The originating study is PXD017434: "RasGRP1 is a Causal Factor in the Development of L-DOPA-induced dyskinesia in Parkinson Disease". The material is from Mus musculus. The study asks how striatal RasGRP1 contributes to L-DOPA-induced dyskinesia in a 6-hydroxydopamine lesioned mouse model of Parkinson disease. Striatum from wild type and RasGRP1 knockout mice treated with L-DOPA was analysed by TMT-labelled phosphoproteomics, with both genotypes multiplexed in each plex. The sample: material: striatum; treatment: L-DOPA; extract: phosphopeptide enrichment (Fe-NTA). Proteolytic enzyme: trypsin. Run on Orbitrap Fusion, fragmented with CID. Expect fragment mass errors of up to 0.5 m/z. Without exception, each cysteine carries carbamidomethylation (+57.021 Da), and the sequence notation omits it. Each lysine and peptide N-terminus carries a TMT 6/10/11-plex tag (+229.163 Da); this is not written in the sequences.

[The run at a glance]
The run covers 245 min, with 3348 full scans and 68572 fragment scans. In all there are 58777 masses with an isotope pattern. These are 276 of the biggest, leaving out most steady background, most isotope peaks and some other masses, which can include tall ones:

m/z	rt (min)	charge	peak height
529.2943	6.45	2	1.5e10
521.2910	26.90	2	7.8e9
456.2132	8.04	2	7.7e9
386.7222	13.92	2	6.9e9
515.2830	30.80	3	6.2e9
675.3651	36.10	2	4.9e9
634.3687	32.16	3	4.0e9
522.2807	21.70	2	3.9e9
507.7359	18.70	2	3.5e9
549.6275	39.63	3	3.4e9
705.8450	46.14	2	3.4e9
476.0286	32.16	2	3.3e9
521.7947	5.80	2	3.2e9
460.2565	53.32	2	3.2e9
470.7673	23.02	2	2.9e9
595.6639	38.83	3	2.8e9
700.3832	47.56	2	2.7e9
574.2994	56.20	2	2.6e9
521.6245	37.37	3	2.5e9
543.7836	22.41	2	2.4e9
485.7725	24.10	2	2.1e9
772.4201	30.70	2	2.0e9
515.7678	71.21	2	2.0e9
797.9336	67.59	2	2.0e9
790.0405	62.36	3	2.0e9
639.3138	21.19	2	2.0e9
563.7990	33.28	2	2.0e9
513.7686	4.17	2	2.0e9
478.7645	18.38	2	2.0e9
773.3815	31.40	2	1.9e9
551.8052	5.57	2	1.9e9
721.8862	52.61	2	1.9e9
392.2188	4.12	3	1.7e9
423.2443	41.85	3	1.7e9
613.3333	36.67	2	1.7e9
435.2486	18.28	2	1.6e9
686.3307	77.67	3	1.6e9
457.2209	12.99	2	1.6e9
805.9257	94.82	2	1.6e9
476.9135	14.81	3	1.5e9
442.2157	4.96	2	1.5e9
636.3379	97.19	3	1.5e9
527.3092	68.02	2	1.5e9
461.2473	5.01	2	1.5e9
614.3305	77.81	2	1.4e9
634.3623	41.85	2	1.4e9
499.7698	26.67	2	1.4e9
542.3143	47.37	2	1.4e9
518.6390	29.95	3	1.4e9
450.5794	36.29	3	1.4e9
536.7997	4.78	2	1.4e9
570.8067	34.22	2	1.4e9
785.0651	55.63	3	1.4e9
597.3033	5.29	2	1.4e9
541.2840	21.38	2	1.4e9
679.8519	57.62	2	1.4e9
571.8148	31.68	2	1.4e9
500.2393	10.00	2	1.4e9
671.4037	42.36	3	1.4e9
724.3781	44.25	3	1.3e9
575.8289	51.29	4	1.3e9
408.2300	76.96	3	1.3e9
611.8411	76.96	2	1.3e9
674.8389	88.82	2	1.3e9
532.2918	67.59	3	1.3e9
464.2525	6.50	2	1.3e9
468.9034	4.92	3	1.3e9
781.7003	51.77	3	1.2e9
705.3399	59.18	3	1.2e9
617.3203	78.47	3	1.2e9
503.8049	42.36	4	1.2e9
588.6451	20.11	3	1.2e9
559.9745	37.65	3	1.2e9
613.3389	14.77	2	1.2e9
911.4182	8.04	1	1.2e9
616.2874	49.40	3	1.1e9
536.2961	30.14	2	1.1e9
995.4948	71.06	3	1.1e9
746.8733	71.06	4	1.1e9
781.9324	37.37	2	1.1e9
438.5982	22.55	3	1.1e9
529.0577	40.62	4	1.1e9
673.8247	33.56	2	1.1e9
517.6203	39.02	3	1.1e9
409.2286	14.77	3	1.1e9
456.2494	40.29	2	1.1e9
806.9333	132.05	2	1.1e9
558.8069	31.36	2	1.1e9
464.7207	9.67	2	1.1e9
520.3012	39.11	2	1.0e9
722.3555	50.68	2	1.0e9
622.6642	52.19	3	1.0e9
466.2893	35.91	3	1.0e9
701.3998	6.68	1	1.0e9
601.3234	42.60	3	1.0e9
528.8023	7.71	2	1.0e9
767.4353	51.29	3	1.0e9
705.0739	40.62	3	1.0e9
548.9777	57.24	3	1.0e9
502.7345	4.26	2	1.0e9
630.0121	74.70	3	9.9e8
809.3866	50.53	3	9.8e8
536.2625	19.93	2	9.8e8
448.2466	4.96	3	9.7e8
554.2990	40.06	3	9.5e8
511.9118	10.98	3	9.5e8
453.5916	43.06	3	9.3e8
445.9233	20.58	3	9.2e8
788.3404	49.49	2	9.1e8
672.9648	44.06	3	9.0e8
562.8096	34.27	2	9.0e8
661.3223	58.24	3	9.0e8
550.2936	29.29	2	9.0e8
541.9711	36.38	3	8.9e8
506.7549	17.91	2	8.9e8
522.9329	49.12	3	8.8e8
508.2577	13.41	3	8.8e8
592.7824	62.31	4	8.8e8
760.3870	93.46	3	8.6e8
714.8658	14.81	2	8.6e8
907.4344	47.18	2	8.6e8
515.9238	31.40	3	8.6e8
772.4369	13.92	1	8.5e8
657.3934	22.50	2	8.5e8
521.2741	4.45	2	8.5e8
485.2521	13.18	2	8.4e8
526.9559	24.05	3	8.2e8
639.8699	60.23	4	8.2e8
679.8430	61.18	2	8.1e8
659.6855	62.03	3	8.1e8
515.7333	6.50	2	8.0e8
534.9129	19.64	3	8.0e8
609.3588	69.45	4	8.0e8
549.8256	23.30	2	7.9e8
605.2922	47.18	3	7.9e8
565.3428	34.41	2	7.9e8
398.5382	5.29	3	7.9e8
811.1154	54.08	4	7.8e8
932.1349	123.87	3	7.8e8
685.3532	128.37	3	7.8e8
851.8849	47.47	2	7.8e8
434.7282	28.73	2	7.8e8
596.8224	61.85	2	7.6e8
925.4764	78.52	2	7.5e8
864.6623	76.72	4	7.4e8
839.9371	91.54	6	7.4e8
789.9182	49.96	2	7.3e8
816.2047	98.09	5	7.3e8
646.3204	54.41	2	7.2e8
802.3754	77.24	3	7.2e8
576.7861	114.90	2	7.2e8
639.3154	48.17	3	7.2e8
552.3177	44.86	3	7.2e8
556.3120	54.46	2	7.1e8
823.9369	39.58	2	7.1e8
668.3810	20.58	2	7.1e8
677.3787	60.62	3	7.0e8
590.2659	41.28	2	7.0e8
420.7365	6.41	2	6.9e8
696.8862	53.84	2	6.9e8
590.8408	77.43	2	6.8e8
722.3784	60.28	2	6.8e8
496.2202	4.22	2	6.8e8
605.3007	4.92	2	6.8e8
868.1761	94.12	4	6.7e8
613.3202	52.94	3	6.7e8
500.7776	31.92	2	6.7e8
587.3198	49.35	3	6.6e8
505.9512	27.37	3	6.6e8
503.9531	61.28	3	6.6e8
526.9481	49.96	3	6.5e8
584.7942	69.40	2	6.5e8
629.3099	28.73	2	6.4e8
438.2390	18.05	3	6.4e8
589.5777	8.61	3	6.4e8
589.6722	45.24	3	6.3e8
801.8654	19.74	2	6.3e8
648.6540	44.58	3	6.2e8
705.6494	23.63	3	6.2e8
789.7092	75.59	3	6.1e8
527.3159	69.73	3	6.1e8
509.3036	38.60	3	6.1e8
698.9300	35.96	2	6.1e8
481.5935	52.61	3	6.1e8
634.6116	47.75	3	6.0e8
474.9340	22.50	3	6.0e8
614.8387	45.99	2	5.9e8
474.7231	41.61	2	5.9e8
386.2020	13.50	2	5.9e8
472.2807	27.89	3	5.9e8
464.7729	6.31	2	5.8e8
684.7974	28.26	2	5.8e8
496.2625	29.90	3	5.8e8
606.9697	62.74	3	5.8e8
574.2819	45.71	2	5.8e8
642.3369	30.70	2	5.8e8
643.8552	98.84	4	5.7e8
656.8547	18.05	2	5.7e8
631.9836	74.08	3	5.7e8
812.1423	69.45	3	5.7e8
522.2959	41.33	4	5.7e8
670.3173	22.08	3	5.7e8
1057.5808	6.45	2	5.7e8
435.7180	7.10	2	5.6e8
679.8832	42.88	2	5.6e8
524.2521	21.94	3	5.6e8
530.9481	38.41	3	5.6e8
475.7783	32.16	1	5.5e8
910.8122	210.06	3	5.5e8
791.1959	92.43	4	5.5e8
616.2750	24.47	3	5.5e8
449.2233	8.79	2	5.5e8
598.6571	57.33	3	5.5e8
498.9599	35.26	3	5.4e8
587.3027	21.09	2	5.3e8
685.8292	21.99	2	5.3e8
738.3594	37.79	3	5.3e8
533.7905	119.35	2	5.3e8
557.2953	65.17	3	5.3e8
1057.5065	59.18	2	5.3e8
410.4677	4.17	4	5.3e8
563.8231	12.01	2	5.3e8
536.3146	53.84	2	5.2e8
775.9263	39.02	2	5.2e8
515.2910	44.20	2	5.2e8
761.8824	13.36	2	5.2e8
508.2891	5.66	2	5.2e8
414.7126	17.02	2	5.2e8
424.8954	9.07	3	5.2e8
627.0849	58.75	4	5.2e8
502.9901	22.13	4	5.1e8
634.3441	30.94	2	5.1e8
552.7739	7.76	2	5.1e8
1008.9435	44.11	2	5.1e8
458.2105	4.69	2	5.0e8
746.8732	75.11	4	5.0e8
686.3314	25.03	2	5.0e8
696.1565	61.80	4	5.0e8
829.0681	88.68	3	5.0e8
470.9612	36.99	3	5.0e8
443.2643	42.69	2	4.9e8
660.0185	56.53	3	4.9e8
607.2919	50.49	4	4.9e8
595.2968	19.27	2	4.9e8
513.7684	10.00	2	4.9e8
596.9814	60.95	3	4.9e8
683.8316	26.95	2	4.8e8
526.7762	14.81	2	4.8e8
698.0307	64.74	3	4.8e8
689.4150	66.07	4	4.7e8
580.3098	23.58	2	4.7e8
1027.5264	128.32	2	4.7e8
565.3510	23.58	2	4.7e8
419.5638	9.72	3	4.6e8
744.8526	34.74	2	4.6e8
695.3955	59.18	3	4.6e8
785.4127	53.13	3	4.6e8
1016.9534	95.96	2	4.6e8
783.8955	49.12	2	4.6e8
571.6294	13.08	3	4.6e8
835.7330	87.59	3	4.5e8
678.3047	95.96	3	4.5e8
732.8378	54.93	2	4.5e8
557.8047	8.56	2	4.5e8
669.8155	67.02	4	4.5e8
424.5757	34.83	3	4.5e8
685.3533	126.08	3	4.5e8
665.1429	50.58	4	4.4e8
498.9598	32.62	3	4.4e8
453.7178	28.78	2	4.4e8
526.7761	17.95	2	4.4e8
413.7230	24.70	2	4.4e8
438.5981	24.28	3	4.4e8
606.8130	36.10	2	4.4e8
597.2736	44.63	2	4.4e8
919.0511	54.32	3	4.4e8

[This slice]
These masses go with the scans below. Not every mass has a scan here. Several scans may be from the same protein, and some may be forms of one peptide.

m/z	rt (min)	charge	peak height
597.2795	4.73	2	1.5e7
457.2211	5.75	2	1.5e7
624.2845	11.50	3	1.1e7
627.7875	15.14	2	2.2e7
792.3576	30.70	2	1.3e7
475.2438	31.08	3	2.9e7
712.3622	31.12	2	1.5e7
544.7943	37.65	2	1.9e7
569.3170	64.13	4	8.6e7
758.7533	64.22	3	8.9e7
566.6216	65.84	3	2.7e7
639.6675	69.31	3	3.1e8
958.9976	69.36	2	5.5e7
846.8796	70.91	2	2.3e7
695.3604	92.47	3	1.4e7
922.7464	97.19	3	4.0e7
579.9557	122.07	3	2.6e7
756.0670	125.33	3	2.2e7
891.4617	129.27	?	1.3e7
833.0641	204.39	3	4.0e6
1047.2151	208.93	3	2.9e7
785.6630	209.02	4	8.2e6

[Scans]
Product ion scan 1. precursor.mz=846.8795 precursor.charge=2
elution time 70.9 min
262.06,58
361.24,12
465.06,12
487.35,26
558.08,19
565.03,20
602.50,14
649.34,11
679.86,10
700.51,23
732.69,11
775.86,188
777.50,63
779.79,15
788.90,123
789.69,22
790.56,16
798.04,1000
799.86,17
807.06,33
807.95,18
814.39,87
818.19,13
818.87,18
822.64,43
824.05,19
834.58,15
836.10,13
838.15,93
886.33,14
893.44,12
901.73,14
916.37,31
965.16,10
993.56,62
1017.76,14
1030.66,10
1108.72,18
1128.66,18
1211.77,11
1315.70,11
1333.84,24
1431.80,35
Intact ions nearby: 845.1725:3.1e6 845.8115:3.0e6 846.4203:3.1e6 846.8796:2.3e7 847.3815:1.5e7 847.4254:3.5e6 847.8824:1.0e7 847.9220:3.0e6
Peptide matches:
1. STS(ph)DTDLVTSDSR, probability 40%
2. S(ph)TSDTDLVTSDSR, probability 30%
3. ST(ph)SDTDLVTSDSR, probability 15%
The peaks do not settle the modification site.
From: E3 ubiquitin-protein ligase HECW1 (Hecw1, Q8K4P8)
Labelled peaks (first sequence): 262.06 [y_2], 487.35 [b_3-H3PO4], 602.50 [b_4-H3PO4], 700.51 [b_4], 777.50 [y_7], 798.04 [p-H3PO4++], 838.15 [p-H2O++], 916.37 [b_6], 993.56 [y_9], 1030.66 [b_8-H3PO4], 1333.84 [b_11-H3PO4], 1431.80 [b_11]

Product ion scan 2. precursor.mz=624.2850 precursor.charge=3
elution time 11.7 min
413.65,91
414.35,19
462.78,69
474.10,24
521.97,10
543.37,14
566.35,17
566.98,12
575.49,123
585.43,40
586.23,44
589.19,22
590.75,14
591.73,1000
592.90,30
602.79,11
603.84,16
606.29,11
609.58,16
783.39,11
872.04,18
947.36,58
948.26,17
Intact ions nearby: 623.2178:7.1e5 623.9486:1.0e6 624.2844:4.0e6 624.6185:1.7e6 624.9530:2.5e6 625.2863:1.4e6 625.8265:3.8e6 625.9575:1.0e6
Peptide matches:
1. GAYSSHDPQGS(ph)RGSR, probability 30%
2. GAYSSHDPQGSRGS(ph)R, probability 30%
The peaks do not settle the modification site.
From: Potassium voltage-gated channel subfamily A member 4 (Kcna4, Q61423), if the peptide is right
Labelled peaks (first sequence): 413.65 [y_8-H3PO4++], 462.78 [y_8++], 474.10 [b_7++], 589.19 [y_10++], 591.73 [p-H3PO4+++], 947.36 [b_7], 948.26 [b_7 isotope]

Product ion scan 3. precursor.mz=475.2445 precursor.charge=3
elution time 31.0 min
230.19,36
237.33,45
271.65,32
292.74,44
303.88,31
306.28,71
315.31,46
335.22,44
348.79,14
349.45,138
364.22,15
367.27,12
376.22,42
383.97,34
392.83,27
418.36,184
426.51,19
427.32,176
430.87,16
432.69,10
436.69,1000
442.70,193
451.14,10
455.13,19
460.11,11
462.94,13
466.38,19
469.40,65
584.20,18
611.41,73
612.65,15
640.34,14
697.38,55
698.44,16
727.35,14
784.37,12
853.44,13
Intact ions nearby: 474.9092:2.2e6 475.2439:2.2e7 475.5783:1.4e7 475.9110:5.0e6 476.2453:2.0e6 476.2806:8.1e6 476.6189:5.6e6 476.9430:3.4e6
Peptide matches:
1. HGCLSS(ph)PK, probability 99%
From: Pleckstrin homology domain containing, family A member 5 (Plekha5, E9Q6H8)
Labelled peaks: 237.33 [y_2++], 271.65 [y_3-H3PO4++], 292.74 [b_3++], 315.31 [y_4-H3PO4++], 349.45 [b_4++], 376.22 [y_1], 392.83 [b_5++], 427.32 [b_6-H3PO4++], 442.70 [p-H3PO4+++], 469.40 [p-H2O+++], 697.38 [b_4], 698.44 [b_4 isotope], 853.44 [b_6-H3PO4]

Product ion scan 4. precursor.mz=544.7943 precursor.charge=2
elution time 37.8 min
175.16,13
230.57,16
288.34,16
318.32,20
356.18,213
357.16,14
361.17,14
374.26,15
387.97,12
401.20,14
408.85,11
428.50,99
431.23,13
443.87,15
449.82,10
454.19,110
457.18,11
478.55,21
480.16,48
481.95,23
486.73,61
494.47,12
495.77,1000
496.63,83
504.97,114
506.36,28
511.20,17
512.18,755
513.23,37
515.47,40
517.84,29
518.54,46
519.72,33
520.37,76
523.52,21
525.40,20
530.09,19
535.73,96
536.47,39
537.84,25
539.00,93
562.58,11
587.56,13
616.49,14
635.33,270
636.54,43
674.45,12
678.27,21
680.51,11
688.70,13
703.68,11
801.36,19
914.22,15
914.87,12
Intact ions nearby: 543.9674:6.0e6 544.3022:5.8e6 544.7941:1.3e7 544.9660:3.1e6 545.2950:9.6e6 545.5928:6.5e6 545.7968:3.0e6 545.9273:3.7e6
Peptide matches:
1. GS(ph)PHLLR, probability 98%
From: Transmembrane and coiled-coil domains protein 2 (Tmcc2, Q80W04)
Labelled peaks: 318.32 [y_5++], 356.18 [b_2-H3PO4], 357.16 [b_2-H3PO4 isotope], 454.19 [b_2], 495.77 [p-H3PO4++], 520.37 [y_4-H2O], 535.73 [p-H2O++], 635.33 [y_5]

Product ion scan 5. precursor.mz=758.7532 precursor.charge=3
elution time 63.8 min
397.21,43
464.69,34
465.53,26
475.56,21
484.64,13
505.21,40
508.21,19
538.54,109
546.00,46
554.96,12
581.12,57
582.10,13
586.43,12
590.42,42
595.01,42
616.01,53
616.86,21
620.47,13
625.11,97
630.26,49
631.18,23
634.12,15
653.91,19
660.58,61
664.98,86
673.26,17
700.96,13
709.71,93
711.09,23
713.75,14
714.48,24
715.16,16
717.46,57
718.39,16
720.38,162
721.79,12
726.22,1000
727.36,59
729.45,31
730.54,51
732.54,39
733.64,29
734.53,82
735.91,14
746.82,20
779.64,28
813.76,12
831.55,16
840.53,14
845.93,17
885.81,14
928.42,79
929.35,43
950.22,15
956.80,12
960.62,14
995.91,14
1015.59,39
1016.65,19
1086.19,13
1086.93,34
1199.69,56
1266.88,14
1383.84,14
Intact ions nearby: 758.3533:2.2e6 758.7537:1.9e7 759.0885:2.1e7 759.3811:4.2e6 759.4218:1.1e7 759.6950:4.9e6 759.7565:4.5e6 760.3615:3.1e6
Peptide matches:
1. KHS(ph)AILASPNPDEK, probability 99%
From: Syntaxin-1A (Stx1a, O35526)
Labelled peaks: 397.21 [b_3-H3PO4++], 505.21 [y_2], 538.54 [b_5++], 546.00 [b_6-H3PO4++], 595.01 [b_6++], 625.11 [b_8-H3PO4++], 664.98 [b_8-H2O++], 717.46 [y_4], 718.39 [y_4 isotope], 726.22 [p-H3PO4+++], 730.54 [b_10-H3PO4++], 928.42 [y_6], 929.35 [y_6 isotope], 1015.59 [y_7], 1016.65 [y_7 isotope], 1199.69 [y_9]

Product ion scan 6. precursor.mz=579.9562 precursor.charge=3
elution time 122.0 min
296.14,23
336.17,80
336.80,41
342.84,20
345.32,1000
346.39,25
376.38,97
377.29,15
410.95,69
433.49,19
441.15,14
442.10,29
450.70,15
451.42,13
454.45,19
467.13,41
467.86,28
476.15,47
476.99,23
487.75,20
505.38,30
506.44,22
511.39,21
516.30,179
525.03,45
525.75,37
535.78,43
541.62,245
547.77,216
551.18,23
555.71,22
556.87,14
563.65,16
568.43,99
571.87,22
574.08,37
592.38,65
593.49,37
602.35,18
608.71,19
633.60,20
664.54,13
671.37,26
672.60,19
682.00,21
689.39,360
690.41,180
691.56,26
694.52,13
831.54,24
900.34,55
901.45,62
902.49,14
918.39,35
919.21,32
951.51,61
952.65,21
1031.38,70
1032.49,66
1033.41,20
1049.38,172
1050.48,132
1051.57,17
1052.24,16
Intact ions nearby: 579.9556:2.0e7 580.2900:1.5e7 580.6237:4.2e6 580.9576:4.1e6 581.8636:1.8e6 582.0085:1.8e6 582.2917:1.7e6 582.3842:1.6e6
Peptide matches:
1. TVSFS(ph)SMPSEK, probability 60%
2. TVS(ph)FSSMPSEK, probability 35%
The peaks do not settle the modification site.
From: Inactive phospholipase C-like protein 1 (Plcl1, Q3USB7)
Labelled peaks (first sequence): 345.32 [y_4++], 376.38 [y_1], 377.29 [y_1 isotope], 505.38 [y_2], 516.30 [b_7-H2O++], 547.77 [p-H3PO4+++], 568.43 [b_9-H3PO4++], 592.38 [y_3], 671.37 [y_4-H2O], 682.00 [b_10++], 689.39 [y_4], 690.41 [y_4 isotope], 831.54 [b_5], 918.39 [b_6], 951.51 [b_7-H3PO4], 952.65 [b_7-H3PO4 isotope], 1049.38 [b_7], 1050.48 [b_7 isotope]

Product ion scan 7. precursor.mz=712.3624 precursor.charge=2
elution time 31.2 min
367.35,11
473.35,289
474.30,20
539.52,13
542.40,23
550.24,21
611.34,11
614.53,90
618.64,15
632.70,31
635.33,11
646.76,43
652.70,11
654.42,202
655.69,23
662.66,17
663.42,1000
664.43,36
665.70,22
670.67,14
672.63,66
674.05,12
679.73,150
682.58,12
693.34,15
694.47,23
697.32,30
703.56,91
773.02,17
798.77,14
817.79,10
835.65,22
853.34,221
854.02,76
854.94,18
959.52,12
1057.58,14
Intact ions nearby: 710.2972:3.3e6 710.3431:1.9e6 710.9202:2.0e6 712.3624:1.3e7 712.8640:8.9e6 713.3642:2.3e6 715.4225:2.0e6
Peptide matches:
1. HGCLSS(ph)PK, probability 90%
2. HGCLS(ph)SPK, probability 5%
The peaks do not settle the modification site.
From: Pleckstrin homology domain containing, family A member 5 (Plekha5, E9Q6H8)
Labelled peaks (first sequence): 473.35 [y_2], 474.30 [y_2 isotope], 542.40 [y_3-H3PO4], 663.42 [p-H3PO4++], 697.32 [b_4], 703.56 [p-H2O++], 853.34 [b_6-H3PO4], 959.52 [y_7-H3PO4]

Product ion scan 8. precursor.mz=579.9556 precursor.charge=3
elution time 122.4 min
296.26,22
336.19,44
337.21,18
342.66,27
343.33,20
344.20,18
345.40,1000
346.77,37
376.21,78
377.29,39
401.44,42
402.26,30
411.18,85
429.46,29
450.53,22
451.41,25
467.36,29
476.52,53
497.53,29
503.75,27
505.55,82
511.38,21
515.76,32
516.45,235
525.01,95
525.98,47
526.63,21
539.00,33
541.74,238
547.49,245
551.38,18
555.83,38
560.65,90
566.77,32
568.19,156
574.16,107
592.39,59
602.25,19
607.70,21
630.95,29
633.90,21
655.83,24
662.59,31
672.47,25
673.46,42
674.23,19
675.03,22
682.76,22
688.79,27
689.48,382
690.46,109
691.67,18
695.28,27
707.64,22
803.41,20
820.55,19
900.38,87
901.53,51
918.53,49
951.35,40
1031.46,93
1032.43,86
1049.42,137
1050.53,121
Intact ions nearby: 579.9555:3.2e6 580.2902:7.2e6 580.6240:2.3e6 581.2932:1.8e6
Peptide matches:
1. TVS(ph)FSSMPSEK, probability 60%
2. TVSFS(ph)SMPSEK, probability 20%
3. T(ph)VSFSSMPSEK, probability 20%
The peaks do not settle the modification site.
From: Inactive phospholipase C-like protein 1 (Plcl1, Q3USB7)
Labelled peaks (first sequence): 345.40 [y_4++], 376.21 [y_1], 411.18 [y_5++ or b_6-H3PO4++], 476.52 [b_7-H3PO4++], 505.55 [y_2], 516.45 [b_7-H2O++], 525.01 [b_8-H3PO4++], 547.49 [p-H3PO4+++], 568.19 [b_9-H3PO4++], 592.39 [y_3], 672.47 [y_4-NH3], 689.48 [y_4], 690.46 [y_4 isotope], 900.38 [b_6-H2O], 901.53 [b_6-H2O isotope], 918.53 [b_6], 1031.46 [b_7-H2O], 1049.42 [b_7]

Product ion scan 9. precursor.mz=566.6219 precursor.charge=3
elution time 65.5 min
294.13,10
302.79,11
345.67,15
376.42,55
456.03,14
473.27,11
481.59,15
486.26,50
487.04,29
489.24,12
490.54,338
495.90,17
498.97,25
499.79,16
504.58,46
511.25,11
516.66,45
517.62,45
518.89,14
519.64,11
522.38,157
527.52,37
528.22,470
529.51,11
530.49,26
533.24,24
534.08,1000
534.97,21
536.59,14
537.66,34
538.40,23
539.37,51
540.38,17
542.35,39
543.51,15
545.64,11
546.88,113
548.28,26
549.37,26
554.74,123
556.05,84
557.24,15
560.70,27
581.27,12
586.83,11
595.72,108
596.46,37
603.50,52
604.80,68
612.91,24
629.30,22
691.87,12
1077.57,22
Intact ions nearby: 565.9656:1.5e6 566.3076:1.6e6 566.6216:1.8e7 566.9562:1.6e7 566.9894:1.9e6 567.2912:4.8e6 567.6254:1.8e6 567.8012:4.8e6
Peptide matches:
1. DNPSGT(ph)EAQLK, probability 40%
2. LGEGS(ph)YGSVYK, probability 10%
3. DNPS(ph)GTEAQLK, probability 5%
From: Uncharacterized protein (Q8C7J0), if the peptide is right
Labelled peaks (first sequence): 376.42 [y_1], 528.22 [a_3 or y_7++], 534.08 [p-H3PO4+++], 538.40 [b_3-H2O], 539.37 [b_3-NH3], 540.38 [b_3-NH3 isotope], 556.05 [b_3 or b_9-H3PO4++], 560.70 [p-H2O+++], 596.46 [b_9-H2O++], 612.91 [b_10-H3PO4++]

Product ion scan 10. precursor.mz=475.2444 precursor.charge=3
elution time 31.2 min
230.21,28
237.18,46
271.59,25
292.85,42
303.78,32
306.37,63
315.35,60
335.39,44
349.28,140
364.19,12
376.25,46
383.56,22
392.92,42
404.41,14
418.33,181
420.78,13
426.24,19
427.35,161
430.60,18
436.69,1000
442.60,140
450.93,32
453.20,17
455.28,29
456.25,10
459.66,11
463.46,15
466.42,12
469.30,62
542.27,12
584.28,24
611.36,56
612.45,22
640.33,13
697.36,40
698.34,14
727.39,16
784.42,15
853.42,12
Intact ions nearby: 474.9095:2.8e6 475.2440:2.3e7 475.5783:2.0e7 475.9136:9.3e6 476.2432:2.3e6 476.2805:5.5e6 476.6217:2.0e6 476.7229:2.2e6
The same precursor as scan 3 and at about the same time. Shared peaks include scan 3's b_3++, b_4, b_4++, b_5++, y_1 and y_2++.
Peptide matches:
1. HGCLSS(ph)PK, probability 99%
From: Pleckstrin homology domain containing, family A member 5 (Plekha5, E9Q6H8)
Labelled peaks: 237.18 [y_2++], 271.59 [y_3-H3PO4++], 292.85 [b_3++], 315.35 [y_4-H3PO4++], 349.28 [b_4++], 376.25 [y_1], 392.92 [b_5++], 427.35 [b_6-H3PO4++], 442.60 [p-H3PO4+++], 455.28 [y_2-H2O], 456.25 [y_2-H2O isotope], 469.30 [p-H2O+++], 584.28 [b_3], 697.36 [b_4], 698.34 [b_4 isotope], 853.42 [b_6-H3PO4]

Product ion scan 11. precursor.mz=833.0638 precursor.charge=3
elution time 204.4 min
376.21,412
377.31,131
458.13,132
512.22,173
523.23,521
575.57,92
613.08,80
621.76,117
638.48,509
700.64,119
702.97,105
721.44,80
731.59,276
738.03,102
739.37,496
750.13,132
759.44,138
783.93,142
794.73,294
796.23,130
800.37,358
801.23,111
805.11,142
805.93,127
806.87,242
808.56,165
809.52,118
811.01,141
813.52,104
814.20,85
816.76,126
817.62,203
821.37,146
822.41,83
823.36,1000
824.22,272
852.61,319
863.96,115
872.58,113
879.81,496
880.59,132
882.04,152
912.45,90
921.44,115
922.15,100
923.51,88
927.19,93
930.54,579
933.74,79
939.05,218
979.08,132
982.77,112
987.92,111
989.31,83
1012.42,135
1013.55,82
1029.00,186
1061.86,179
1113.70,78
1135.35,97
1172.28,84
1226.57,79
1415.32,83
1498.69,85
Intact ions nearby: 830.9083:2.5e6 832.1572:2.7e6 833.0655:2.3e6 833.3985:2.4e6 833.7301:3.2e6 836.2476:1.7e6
Peptide matches:
1. EVSADVS(ph)EEENFLTDFK, probability 70%
2. EVS(ph)ADVSEEENFLTDFK, probability 30%
The peaks do not settle the modification site.
From: Receptor-type tyrosine-protein phosphatase zeta (Ptprz1, B9EKR1)
Labelled peaks (first sequence): 376.21 [y_1], 377.31 [y_1 isotope], 458.13 [b_2], 523.23 [y_2], 621.76 [y_8++], 638.48 [y_3], 721.44 [y_4-H2O], 731.59 [b_5], 739.37 [y_4], 750.13 [b_11++], 800.37 [p-H3PO4+++], 823.36 [b_12++], 852.61 [y_5], 879.81 [b_13++], 921.44 [b_14-H2O++], 930.54 [b_14++], 939.05 [b_15-H3PO4++], 979.08 [b_15-H2O++], 987.92 [b_15++], 1113.70 [y_7], 1498.69 [b_11]

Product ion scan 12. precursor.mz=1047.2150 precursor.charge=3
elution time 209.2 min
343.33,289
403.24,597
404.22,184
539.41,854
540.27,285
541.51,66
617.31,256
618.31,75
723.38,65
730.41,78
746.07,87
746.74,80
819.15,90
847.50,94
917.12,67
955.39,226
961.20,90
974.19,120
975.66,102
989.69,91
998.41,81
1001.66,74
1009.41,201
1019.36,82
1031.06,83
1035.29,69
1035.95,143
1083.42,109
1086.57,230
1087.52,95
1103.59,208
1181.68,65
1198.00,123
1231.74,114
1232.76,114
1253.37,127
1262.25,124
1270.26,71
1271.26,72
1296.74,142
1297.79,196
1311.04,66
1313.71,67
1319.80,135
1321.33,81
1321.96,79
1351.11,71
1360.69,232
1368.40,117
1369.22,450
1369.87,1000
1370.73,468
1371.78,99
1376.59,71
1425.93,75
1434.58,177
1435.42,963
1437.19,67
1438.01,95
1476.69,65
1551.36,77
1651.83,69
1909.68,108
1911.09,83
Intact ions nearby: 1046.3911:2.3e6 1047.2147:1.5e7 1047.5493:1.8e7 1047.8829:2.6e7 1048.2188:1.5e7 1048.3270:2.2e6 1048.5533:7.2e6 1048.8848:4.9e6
Peptide matches:
1. IPVPSS(ph)PVPIATIDLVQQQTEDVMPR, probability 95%
From: Isoform 2 of Major facilitator superfamily domain-containing protein 6 (Mfsd6, Q8CBH5-2) (or a close relative)
Labelled peaks: 343.33 [b_1], 403.24 [y_3], 404.22 [y_3 isotope], 539.41 [b_3], 540.27 [b_3 isotope], 617.31 [y_5], 618.31 [y_5 isotope], 723.38 [b_5], 847.50 [y_7], 955.39 [b_16++], 975.66 [y_8], 1019.36 [b_17++], 1083.42 [b_18++], 1086.57 [b_8], 1087.52 [b_8 isotope], 1103.59 [y_9], 1198.00 [b_20++], 1231.74 [y_10], 1253.37 [b_21-H2O++], 1262.25 [b_21++], 1296.74 [b_10], 1313.71 [y_11-NH3], 1319.80 [b_22++], 1351.11 [y_24++], 1360.69 [b_23-H2O++ or b_23-NH3++], 1369.22 [b_23++], 1434.58 [b_25-H3PO4++ or b_24++]

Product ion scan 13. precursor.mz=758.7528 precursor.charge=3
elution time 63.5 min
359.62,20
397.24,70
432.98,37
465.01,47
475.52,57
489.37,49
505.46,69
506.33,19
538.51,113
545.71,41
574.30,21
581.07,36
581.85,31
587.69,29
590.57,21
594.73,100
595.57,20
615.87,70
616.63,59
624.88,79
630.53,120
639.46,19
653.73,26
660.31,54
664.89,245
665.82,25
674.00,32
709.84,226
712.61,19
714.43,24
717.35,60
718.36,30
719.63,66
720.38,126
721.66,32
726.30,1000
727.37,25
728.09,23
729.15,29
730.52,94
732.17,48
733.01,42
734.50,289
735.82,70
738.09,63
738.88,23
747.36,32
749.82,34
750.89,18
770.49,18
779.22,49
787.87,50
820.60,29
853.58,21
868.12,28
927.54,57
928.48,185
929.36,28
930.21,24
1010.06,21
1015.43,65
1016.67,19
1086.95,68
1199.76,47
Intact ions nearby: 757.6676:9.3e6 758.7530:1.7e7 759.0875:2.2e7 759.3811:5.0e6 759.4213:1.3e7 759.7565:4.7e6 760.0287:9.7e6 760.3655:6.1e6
The same precursor as scan 5 and at about the same time. The peaks in common include that scan's b_5++, b_6++, y_4, y_6, y_7 and y_9.
Peptide matches:
1. KHS(ph)AILASPNPDEK, probability 99%
From: Syntaxin-1A (Stx1a, O35526)
Labelled peaks: 397.24 [b_3-H3PO4++], 432.98 [b_4-H3PO4++], 489.37 [b_5-H3PO4++], 538.51 [b_5++], 594.73 [b_6++], 624.88 [b_8-H3PO4++], 630.53 [b_7++], 664.89 [b_8-H2O++], 717.35 [y_4], 718.36 [y_4 isotope], 726.30 [p-H3PO4+++], 730.52 [b_10-H3PO4++], 928.48 [y_6], 929.36 [y_6 isotope], 1015.43 [y_7], 1199.76 [y_9]

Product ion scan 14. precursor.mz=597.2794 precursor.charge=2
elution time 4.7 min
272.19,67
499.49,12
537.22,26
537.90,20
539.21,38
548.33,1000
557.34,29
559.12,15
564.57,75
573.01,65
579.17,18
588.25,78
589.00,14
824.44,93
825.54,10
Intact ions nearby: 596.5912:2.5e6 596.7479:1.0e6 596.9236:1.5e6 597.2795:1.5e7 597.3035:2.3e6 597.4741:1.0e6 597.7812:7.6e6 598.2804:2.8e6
Peptide matches:
1. ETHSAS(ph)PR, probability 70%
2. ETHS(ph)ASPR, probability 10%
3. ET(ph)HSASPR, probability 10%
The peaks do not settle the modification site.
From: Isoform 2 of Major facilitator superfamily domain-containing protein 6 (Mfsd6, Q8CBH5-2) (or a close relative)
Labelled peaks (first sequence): 272.19 [y_2], 548.33 [p-H3PO4++], 588.25 [p-H2O++], 824.44 [b_6-H3PO4], 825.54 [b_6-H3PO4 isotope]

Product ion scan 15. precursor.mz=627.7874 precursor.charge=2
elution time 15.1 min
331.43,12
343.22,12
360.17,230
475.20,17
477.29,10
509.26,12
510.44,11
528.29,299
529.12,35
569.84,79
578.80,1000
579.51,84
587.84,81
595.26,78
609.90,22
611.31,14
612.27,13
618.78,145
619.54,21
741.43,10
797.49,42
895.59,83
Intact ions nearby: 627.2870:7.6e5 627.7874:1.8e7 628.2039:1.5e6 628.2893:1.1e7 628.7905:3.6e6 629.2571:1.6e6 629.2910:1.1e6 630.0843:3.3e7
Peptide matches:
1. TS(ph)PGGADGGAR, probability 45%
2. TAGS(ph)PGDGGAR, probability 40%
The fragments do not clearly separate these candidates.
From: Dapper homolog 3 (Dact3, Q0PHV7), if the peptide is right
Labelled peaks (first sequence): 360.17 [y_4], 528.29 [y_6-H2O], 529.12 [y_6-H2O isotope], 578.80 [p-H3PO4++], 595.26 [b_3], 611.31 [b_5-H3PO4], 618.78 [p-H2O++], 797.49 [b_7-H3PO4]

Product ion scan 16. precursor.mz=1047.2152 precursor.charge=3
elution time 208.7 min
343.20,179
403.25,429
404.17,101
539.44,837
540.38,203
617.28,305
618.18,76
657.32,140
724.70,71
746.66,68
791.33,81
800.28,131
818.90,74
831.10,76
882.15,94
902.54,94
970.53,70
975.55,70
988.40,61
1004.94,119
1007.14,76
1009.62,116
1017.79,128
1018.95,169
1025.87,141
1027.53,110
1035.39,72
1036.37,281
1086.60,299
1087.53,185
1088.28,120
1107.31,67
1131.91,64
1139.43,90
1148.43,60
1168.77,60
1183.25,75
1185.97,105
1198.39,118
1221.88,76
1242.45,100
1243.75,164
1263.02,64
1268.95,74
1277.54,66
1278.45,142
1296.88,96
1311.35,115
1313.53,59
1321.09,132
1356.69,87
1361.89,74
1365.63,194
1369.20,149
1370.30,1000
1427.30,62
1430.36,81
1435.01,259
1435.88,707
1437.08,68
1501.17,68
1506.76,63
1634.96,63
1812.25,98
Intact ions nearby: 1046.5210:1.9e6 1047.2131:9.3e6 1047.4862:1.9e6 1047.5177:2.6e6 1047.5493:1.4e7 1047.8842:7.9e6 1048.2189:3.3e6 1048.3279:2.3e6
The same precursor as scan 12. Recurring here: that scan's b_1, b_3, b_8, b_10, b_23++, y_3, y_5 and y_8.
Peptide matches:
1. IPVPSS(ph)PVPIATIDLVQQQTEDVMPR, probability 70%
2. IPVPS(ph)SPVPIATIDLVQQQTEDVMPR, probability 20%
The peaks do not settle the modification site.
From: Isoform 2 of Major facilitator superfamily domain-containing protein 6 (Mfsd6, Q8CBH5-2) (or a close relative)
Labelled peaks (first sequence): 343.20 [b_1], 403.25 [y_3], 404.17 [y_3 isotope], 539.44 [b_3], 540.38 [b_3 isotope], 617.28 [y_5], 618.18 [y_5 isotope], 791.33 [b_13++], 800.28 [b_14-H3PO4++], 975.55 [y_8], 1027.53 [y_18++], 1086.60 [b_8], 1087.53 [b_8 isotope], 1243.75 [y_22-H2O++], 1296.88 [b_10], 1369.20 [b_23++], 1435.01 [b_24++]

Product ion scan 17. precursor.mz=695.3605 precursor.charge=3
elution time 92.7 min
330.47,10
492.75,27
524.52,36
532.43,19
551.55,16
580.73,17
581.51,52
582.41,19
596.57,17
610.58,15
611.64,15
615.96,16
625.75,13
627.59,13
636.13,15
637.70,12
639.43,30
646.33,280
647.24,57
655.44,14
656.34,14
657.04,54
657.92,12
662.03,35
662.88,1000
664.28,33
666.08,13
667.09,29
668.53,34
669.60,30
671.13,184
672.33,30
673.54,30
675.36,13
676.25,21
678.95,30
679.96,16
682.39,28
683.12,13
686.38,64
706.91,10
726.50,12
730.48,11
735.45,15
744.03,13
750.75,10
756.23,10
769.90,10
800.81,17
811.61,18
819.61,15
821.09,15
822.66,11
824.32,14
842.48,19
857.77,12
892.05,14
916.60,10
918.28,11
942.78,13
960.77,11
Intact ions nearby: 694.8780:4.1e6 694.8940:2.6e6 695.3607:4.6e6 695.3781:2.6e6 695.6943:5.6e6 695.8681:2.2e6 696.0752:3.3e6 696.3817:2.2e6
Peptide matches:
1. VAILT(ph)DDEEEQKR, probability 95%
From: Isoform 2 of Major facilitator superfamily domain-containing protein 6 (Mfsd6, Q8CBH5-2) (or a close relative)
Labelled peaks: 524.52 [y_6++], 662.88 [p-H3PO4+++]

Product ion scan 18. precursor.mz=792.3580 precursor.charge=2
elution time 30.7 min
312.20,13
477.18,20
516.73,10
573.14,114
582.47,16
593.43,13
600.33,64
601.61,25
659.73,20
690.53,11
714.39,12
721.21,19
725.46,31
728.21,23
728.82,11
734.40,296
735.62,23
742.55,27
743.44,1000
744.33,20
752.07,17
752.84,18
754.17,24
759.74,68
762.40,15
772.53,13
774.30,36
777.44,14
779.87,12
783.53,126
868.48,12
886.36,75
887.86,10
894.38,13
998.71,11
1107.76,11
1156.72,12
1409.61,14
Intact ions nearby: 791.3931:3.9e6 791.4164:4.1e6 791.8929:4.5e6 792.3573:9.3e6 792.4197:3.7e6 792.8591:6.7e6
Peptide matches:
1. TISS(ph)PTSCEHR, probability 70%
2. T(ph)ISSPTSCEHR, probability 10%
3. TIS(ph)SPTSCEHR, probability 10%
The peaks do not settle the modification site.
From: Sprouty-related, EVH1 domain-containing protein 2 (Spred2, Q924S7)
Labelled peaks (first sequence): 312.20 [y_2], 600.33 [b_4-H3PO4], 743.44 [p-H3PO4++], 783.53 [p-H2O++], 886.36 [y_7], 1409.61 [b_10]

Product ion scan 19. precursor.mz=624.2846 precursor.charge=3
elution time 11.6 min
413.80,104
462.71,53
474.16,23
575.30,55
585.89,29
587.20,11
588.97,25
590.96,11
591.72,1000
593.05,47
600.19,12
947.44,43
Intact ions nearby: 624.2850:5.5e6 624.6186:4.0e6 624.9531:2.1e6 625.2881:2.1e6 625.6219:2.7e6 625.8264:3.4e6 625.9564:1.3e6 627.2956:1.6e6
Peptide matches:
1. GAYSSHDPQGS(ph)RGSR, probability 45%
2. GAYSSHDPQGSRGS(ph)R, probability 45%
The peaks do not settle the modification site.
From: Potassium voltage-gated channel subfamily A member 4 (Kcna4, Q61423)
Labelled peaks (first sequence): 413.80 [y_8-H3PO4++], 462.71 [y_8++], 474.16 [b_7++], 588.97 [y_10++], 591.72 [p-H3PO4+++], 947.44 [b_7]

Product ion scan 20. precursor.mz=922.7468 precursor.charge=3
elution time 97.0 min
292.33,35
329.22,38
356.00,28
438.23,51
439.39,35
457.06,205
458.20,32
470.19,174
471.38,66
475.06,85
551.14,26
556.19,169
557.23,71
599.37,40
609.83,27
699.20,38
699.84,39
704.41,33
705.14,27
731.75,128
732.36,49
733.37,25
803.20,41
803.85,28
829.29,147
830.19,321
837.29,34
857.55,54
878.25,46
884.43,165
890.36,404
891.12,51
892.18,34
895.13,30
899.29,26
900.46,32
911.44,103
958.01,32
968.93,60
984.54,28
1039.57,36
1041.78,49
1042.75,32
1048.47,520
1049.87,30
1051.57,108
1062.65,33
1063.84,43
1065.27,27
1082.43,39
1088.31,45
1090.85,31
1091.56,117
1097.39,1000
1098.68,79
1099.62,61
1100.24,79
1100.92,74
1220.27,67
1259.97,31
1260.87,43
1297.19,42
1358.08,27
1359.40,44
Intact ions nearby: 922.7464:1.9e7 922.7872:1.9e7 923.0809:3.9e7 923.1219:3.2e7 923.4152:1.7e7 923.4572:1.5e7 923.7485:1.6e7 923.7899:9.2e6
Peptide matches: unidentified

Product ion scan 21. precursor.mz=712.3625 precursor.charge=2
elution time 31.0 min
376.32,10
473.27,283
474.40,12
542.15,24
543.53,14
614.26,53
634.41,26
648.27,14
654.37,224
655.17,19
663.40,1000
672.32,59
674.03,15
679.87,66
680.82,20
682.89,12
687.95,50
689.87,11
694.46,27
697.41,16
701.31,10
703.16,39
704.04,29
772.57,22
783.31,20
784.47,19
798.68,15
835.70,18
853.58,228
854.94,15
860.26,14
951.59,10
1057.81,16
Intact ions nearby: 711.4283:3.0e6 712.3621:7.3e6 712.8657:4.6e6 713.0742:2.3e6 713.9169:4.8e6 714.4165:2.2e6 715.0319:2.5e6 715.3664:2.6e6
Peptide matches:
1. HGCLSS(ph)PK, probability 95%
From: Pleckstrin homology domain containing, family A member 5 (Plekha5, E9Q6H8)
Labelled peaks: 473.27 [y_2], 474.40 [y_2 isotope], 542.15 [y_3-H3PO4], 663.40 [p-H3PO4++], 853.58 [b_6-H3PO4]

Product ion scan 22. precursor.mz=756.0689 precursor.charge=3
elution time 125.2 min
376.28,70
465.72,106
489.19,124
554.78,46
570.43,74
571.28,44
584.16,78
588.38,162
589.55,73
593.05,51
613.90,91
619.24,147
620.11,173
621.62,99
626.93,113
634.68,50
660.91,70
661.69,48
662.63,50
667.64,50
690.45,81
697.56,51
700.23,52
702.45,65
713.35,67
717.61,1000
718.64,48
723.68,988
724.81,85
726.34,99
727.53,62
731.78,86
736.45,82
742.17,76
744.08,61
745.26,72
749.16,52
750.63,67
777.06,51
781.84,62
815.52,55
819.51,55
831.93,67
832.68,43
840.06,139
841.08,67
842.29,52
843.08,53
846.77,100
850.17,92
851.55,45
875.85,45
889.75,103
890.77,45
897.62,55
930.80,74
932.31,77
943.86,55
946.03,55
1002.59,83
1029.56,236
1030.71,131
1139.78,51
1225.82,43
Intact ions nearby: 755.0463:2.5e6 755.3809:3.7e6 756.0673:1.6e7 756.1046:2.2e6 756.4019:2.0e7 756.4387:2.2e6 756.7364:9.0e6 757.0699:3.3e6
Peptide matches:
1. SGFVPNVVHSS(ph)EEVIK, probability 50%
2. SGFVPNVVHS(ph)SEEVIK, probability 45%
The peaks do not settle the modification site.
From: Ras-related protein Rab-39B (Rab39b, Q8BHC1)
Labelled peaks (first sequence): 376.28 [y_1], 465.72 [b_7++], 489.19 [y_2], 588.38 [y_3], 589.55 [y_3 isotope], 619.24 [y_8++], 620.11 [y_9-H3PO4++ or b_4], 717.61 [y_4], 723.68 [p-H3PO4+++], 726.34 [b_12-H3PO4++ or y_11-H3PO4++], 840.06 [b_13++], 889.75 [b_14++], 946.03 [b_15++], 1002.59 [y_7-H3PO4], 1029.56 [b_8], 1030.71 [b_8 isotope]

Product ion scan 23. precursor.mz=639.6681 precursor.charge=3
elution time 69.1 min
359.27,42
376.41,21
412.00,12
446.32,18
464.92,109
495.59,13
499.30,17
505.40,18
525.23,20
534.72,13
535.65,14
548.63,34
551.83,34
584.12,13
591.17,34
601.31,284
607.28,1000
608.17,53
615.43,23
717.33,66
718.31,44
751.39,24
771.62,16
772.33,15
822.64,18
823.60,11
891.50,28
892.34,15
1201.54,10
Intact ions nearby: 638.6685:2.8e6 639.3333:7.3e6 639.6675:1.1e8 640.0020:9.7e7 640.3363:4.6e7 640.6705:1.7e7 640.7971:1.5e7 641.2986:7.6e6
Peptide matches:
1. HSAILAS(ph)PNPDEK, probability 99%
From: Syntaxin-1A (Stx1a, O35526)
Labelled peaks: 464.92 [y_6++], 525.23 [b_3], 548.63 [y_7++], 551.83 [b_9-H3PO4++], 591.17 [y_9-H3PO4++], 607.28 [p-H3PO4+++], 717.33 [y_4], 751.39 [b_5], 891.50 [b_7-H3PO4], 892.34 [b_7-H3PO4 isotope]

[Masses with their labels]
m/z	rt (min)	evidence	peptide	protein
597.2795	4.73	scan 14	ETHSAS(ph)PR (site uncertain)	Mfsd6 (or a close relative)
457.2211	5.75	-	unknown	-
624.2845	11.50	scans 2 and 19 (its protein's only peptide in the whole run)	GAYSSHDPQGS(ph)RGSR (site uncertain)	Kcna4 (rests on one peptide)
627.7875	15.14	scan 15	TS(ph)PGGADGGAR (only a guess)	Dact3, if the peptide is right
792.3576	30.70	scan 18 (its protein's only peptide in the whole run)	TISS(ph)PTSCEHR (site uncertain)	Spred2 (rests on one peptide)
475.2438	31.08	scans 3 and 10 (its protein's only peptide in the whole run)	HGCLSS(ph)PK	Plekha5 (rests on one peptide)
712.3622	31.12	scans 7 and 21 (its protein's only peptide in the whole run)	HGCLSS(ph)PK	Plekha5 (rests on one peptide)
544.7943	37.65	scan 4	GS(ph)PHLLR	Tmcc2
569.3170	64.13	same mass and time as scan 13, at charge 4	KHS(ph)AILASPNPDEK	Stx1a
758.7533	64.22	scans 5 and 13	KHS(ph)AILASPNPDEK	Stx1a
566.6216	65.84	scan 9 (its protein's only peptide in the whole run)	DNPSGT(ph)EAQLK (only a guess)	Uncharacterized protein (Q8C7J0), if the peptide is right (rests on one peptide)
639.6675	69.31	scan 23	HSAILAS(ph)PNPDEK	Stx1a
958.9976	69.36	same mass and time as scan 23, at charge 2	HSAILAS(ph)PNPDEK	Stx1a
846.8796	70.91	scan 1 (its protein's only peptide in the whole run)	STS(ph)DTDLVTSDSR (site uncertain)	Hecw1 (rests on one peptide)
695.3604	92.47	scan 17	VAILT(ph)DDEEEQKR	Mfsd6 (or a close relative)
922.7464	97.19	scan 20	unknown	-
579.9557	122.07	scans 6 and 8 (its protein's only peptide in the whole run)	TVS(ph)FSSMPSEK (site uncertain)	Plcl1 (rests on one peptide)
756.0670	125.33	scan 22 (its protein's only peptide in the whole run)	SGFVPNVVHSS(ph)EEVIK (site uncertain)	Rab39b (rests on one peptide)
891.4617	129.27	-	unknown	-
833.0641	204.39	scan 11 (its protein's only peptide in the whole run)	EVSADVS(ph)EEENFLTDFK (site uncertain)	Ptprz1 (rests on one peptide)
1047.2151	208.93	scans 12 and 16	IPVPSS(ph)PVPIATIDLVQQQTEDVMPR	Mfsd6 (or a close relative)
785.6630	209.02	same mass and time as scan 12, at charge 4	IPVPSS(ph)PVPIATIDLVQQQTEDVMPR	Mfsd6 (or a close relative)

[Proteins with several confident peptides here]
- Scans 5, 13 and 23: 2 peptides of Syntaxin-1A (Stx1a, O35526). These scans cover residues 57-70 of its 288 residues.
- Scans 12, 14, 16 and 17: 3 peptides of Isoform 2 of Major facilitator superfamily domain-containing protein 6 (Mfsd6, Q8CBH5-2). These scans cover residues 7-19, 642-667 and 747-754 of its 774 residues. Each could also come from a close relative.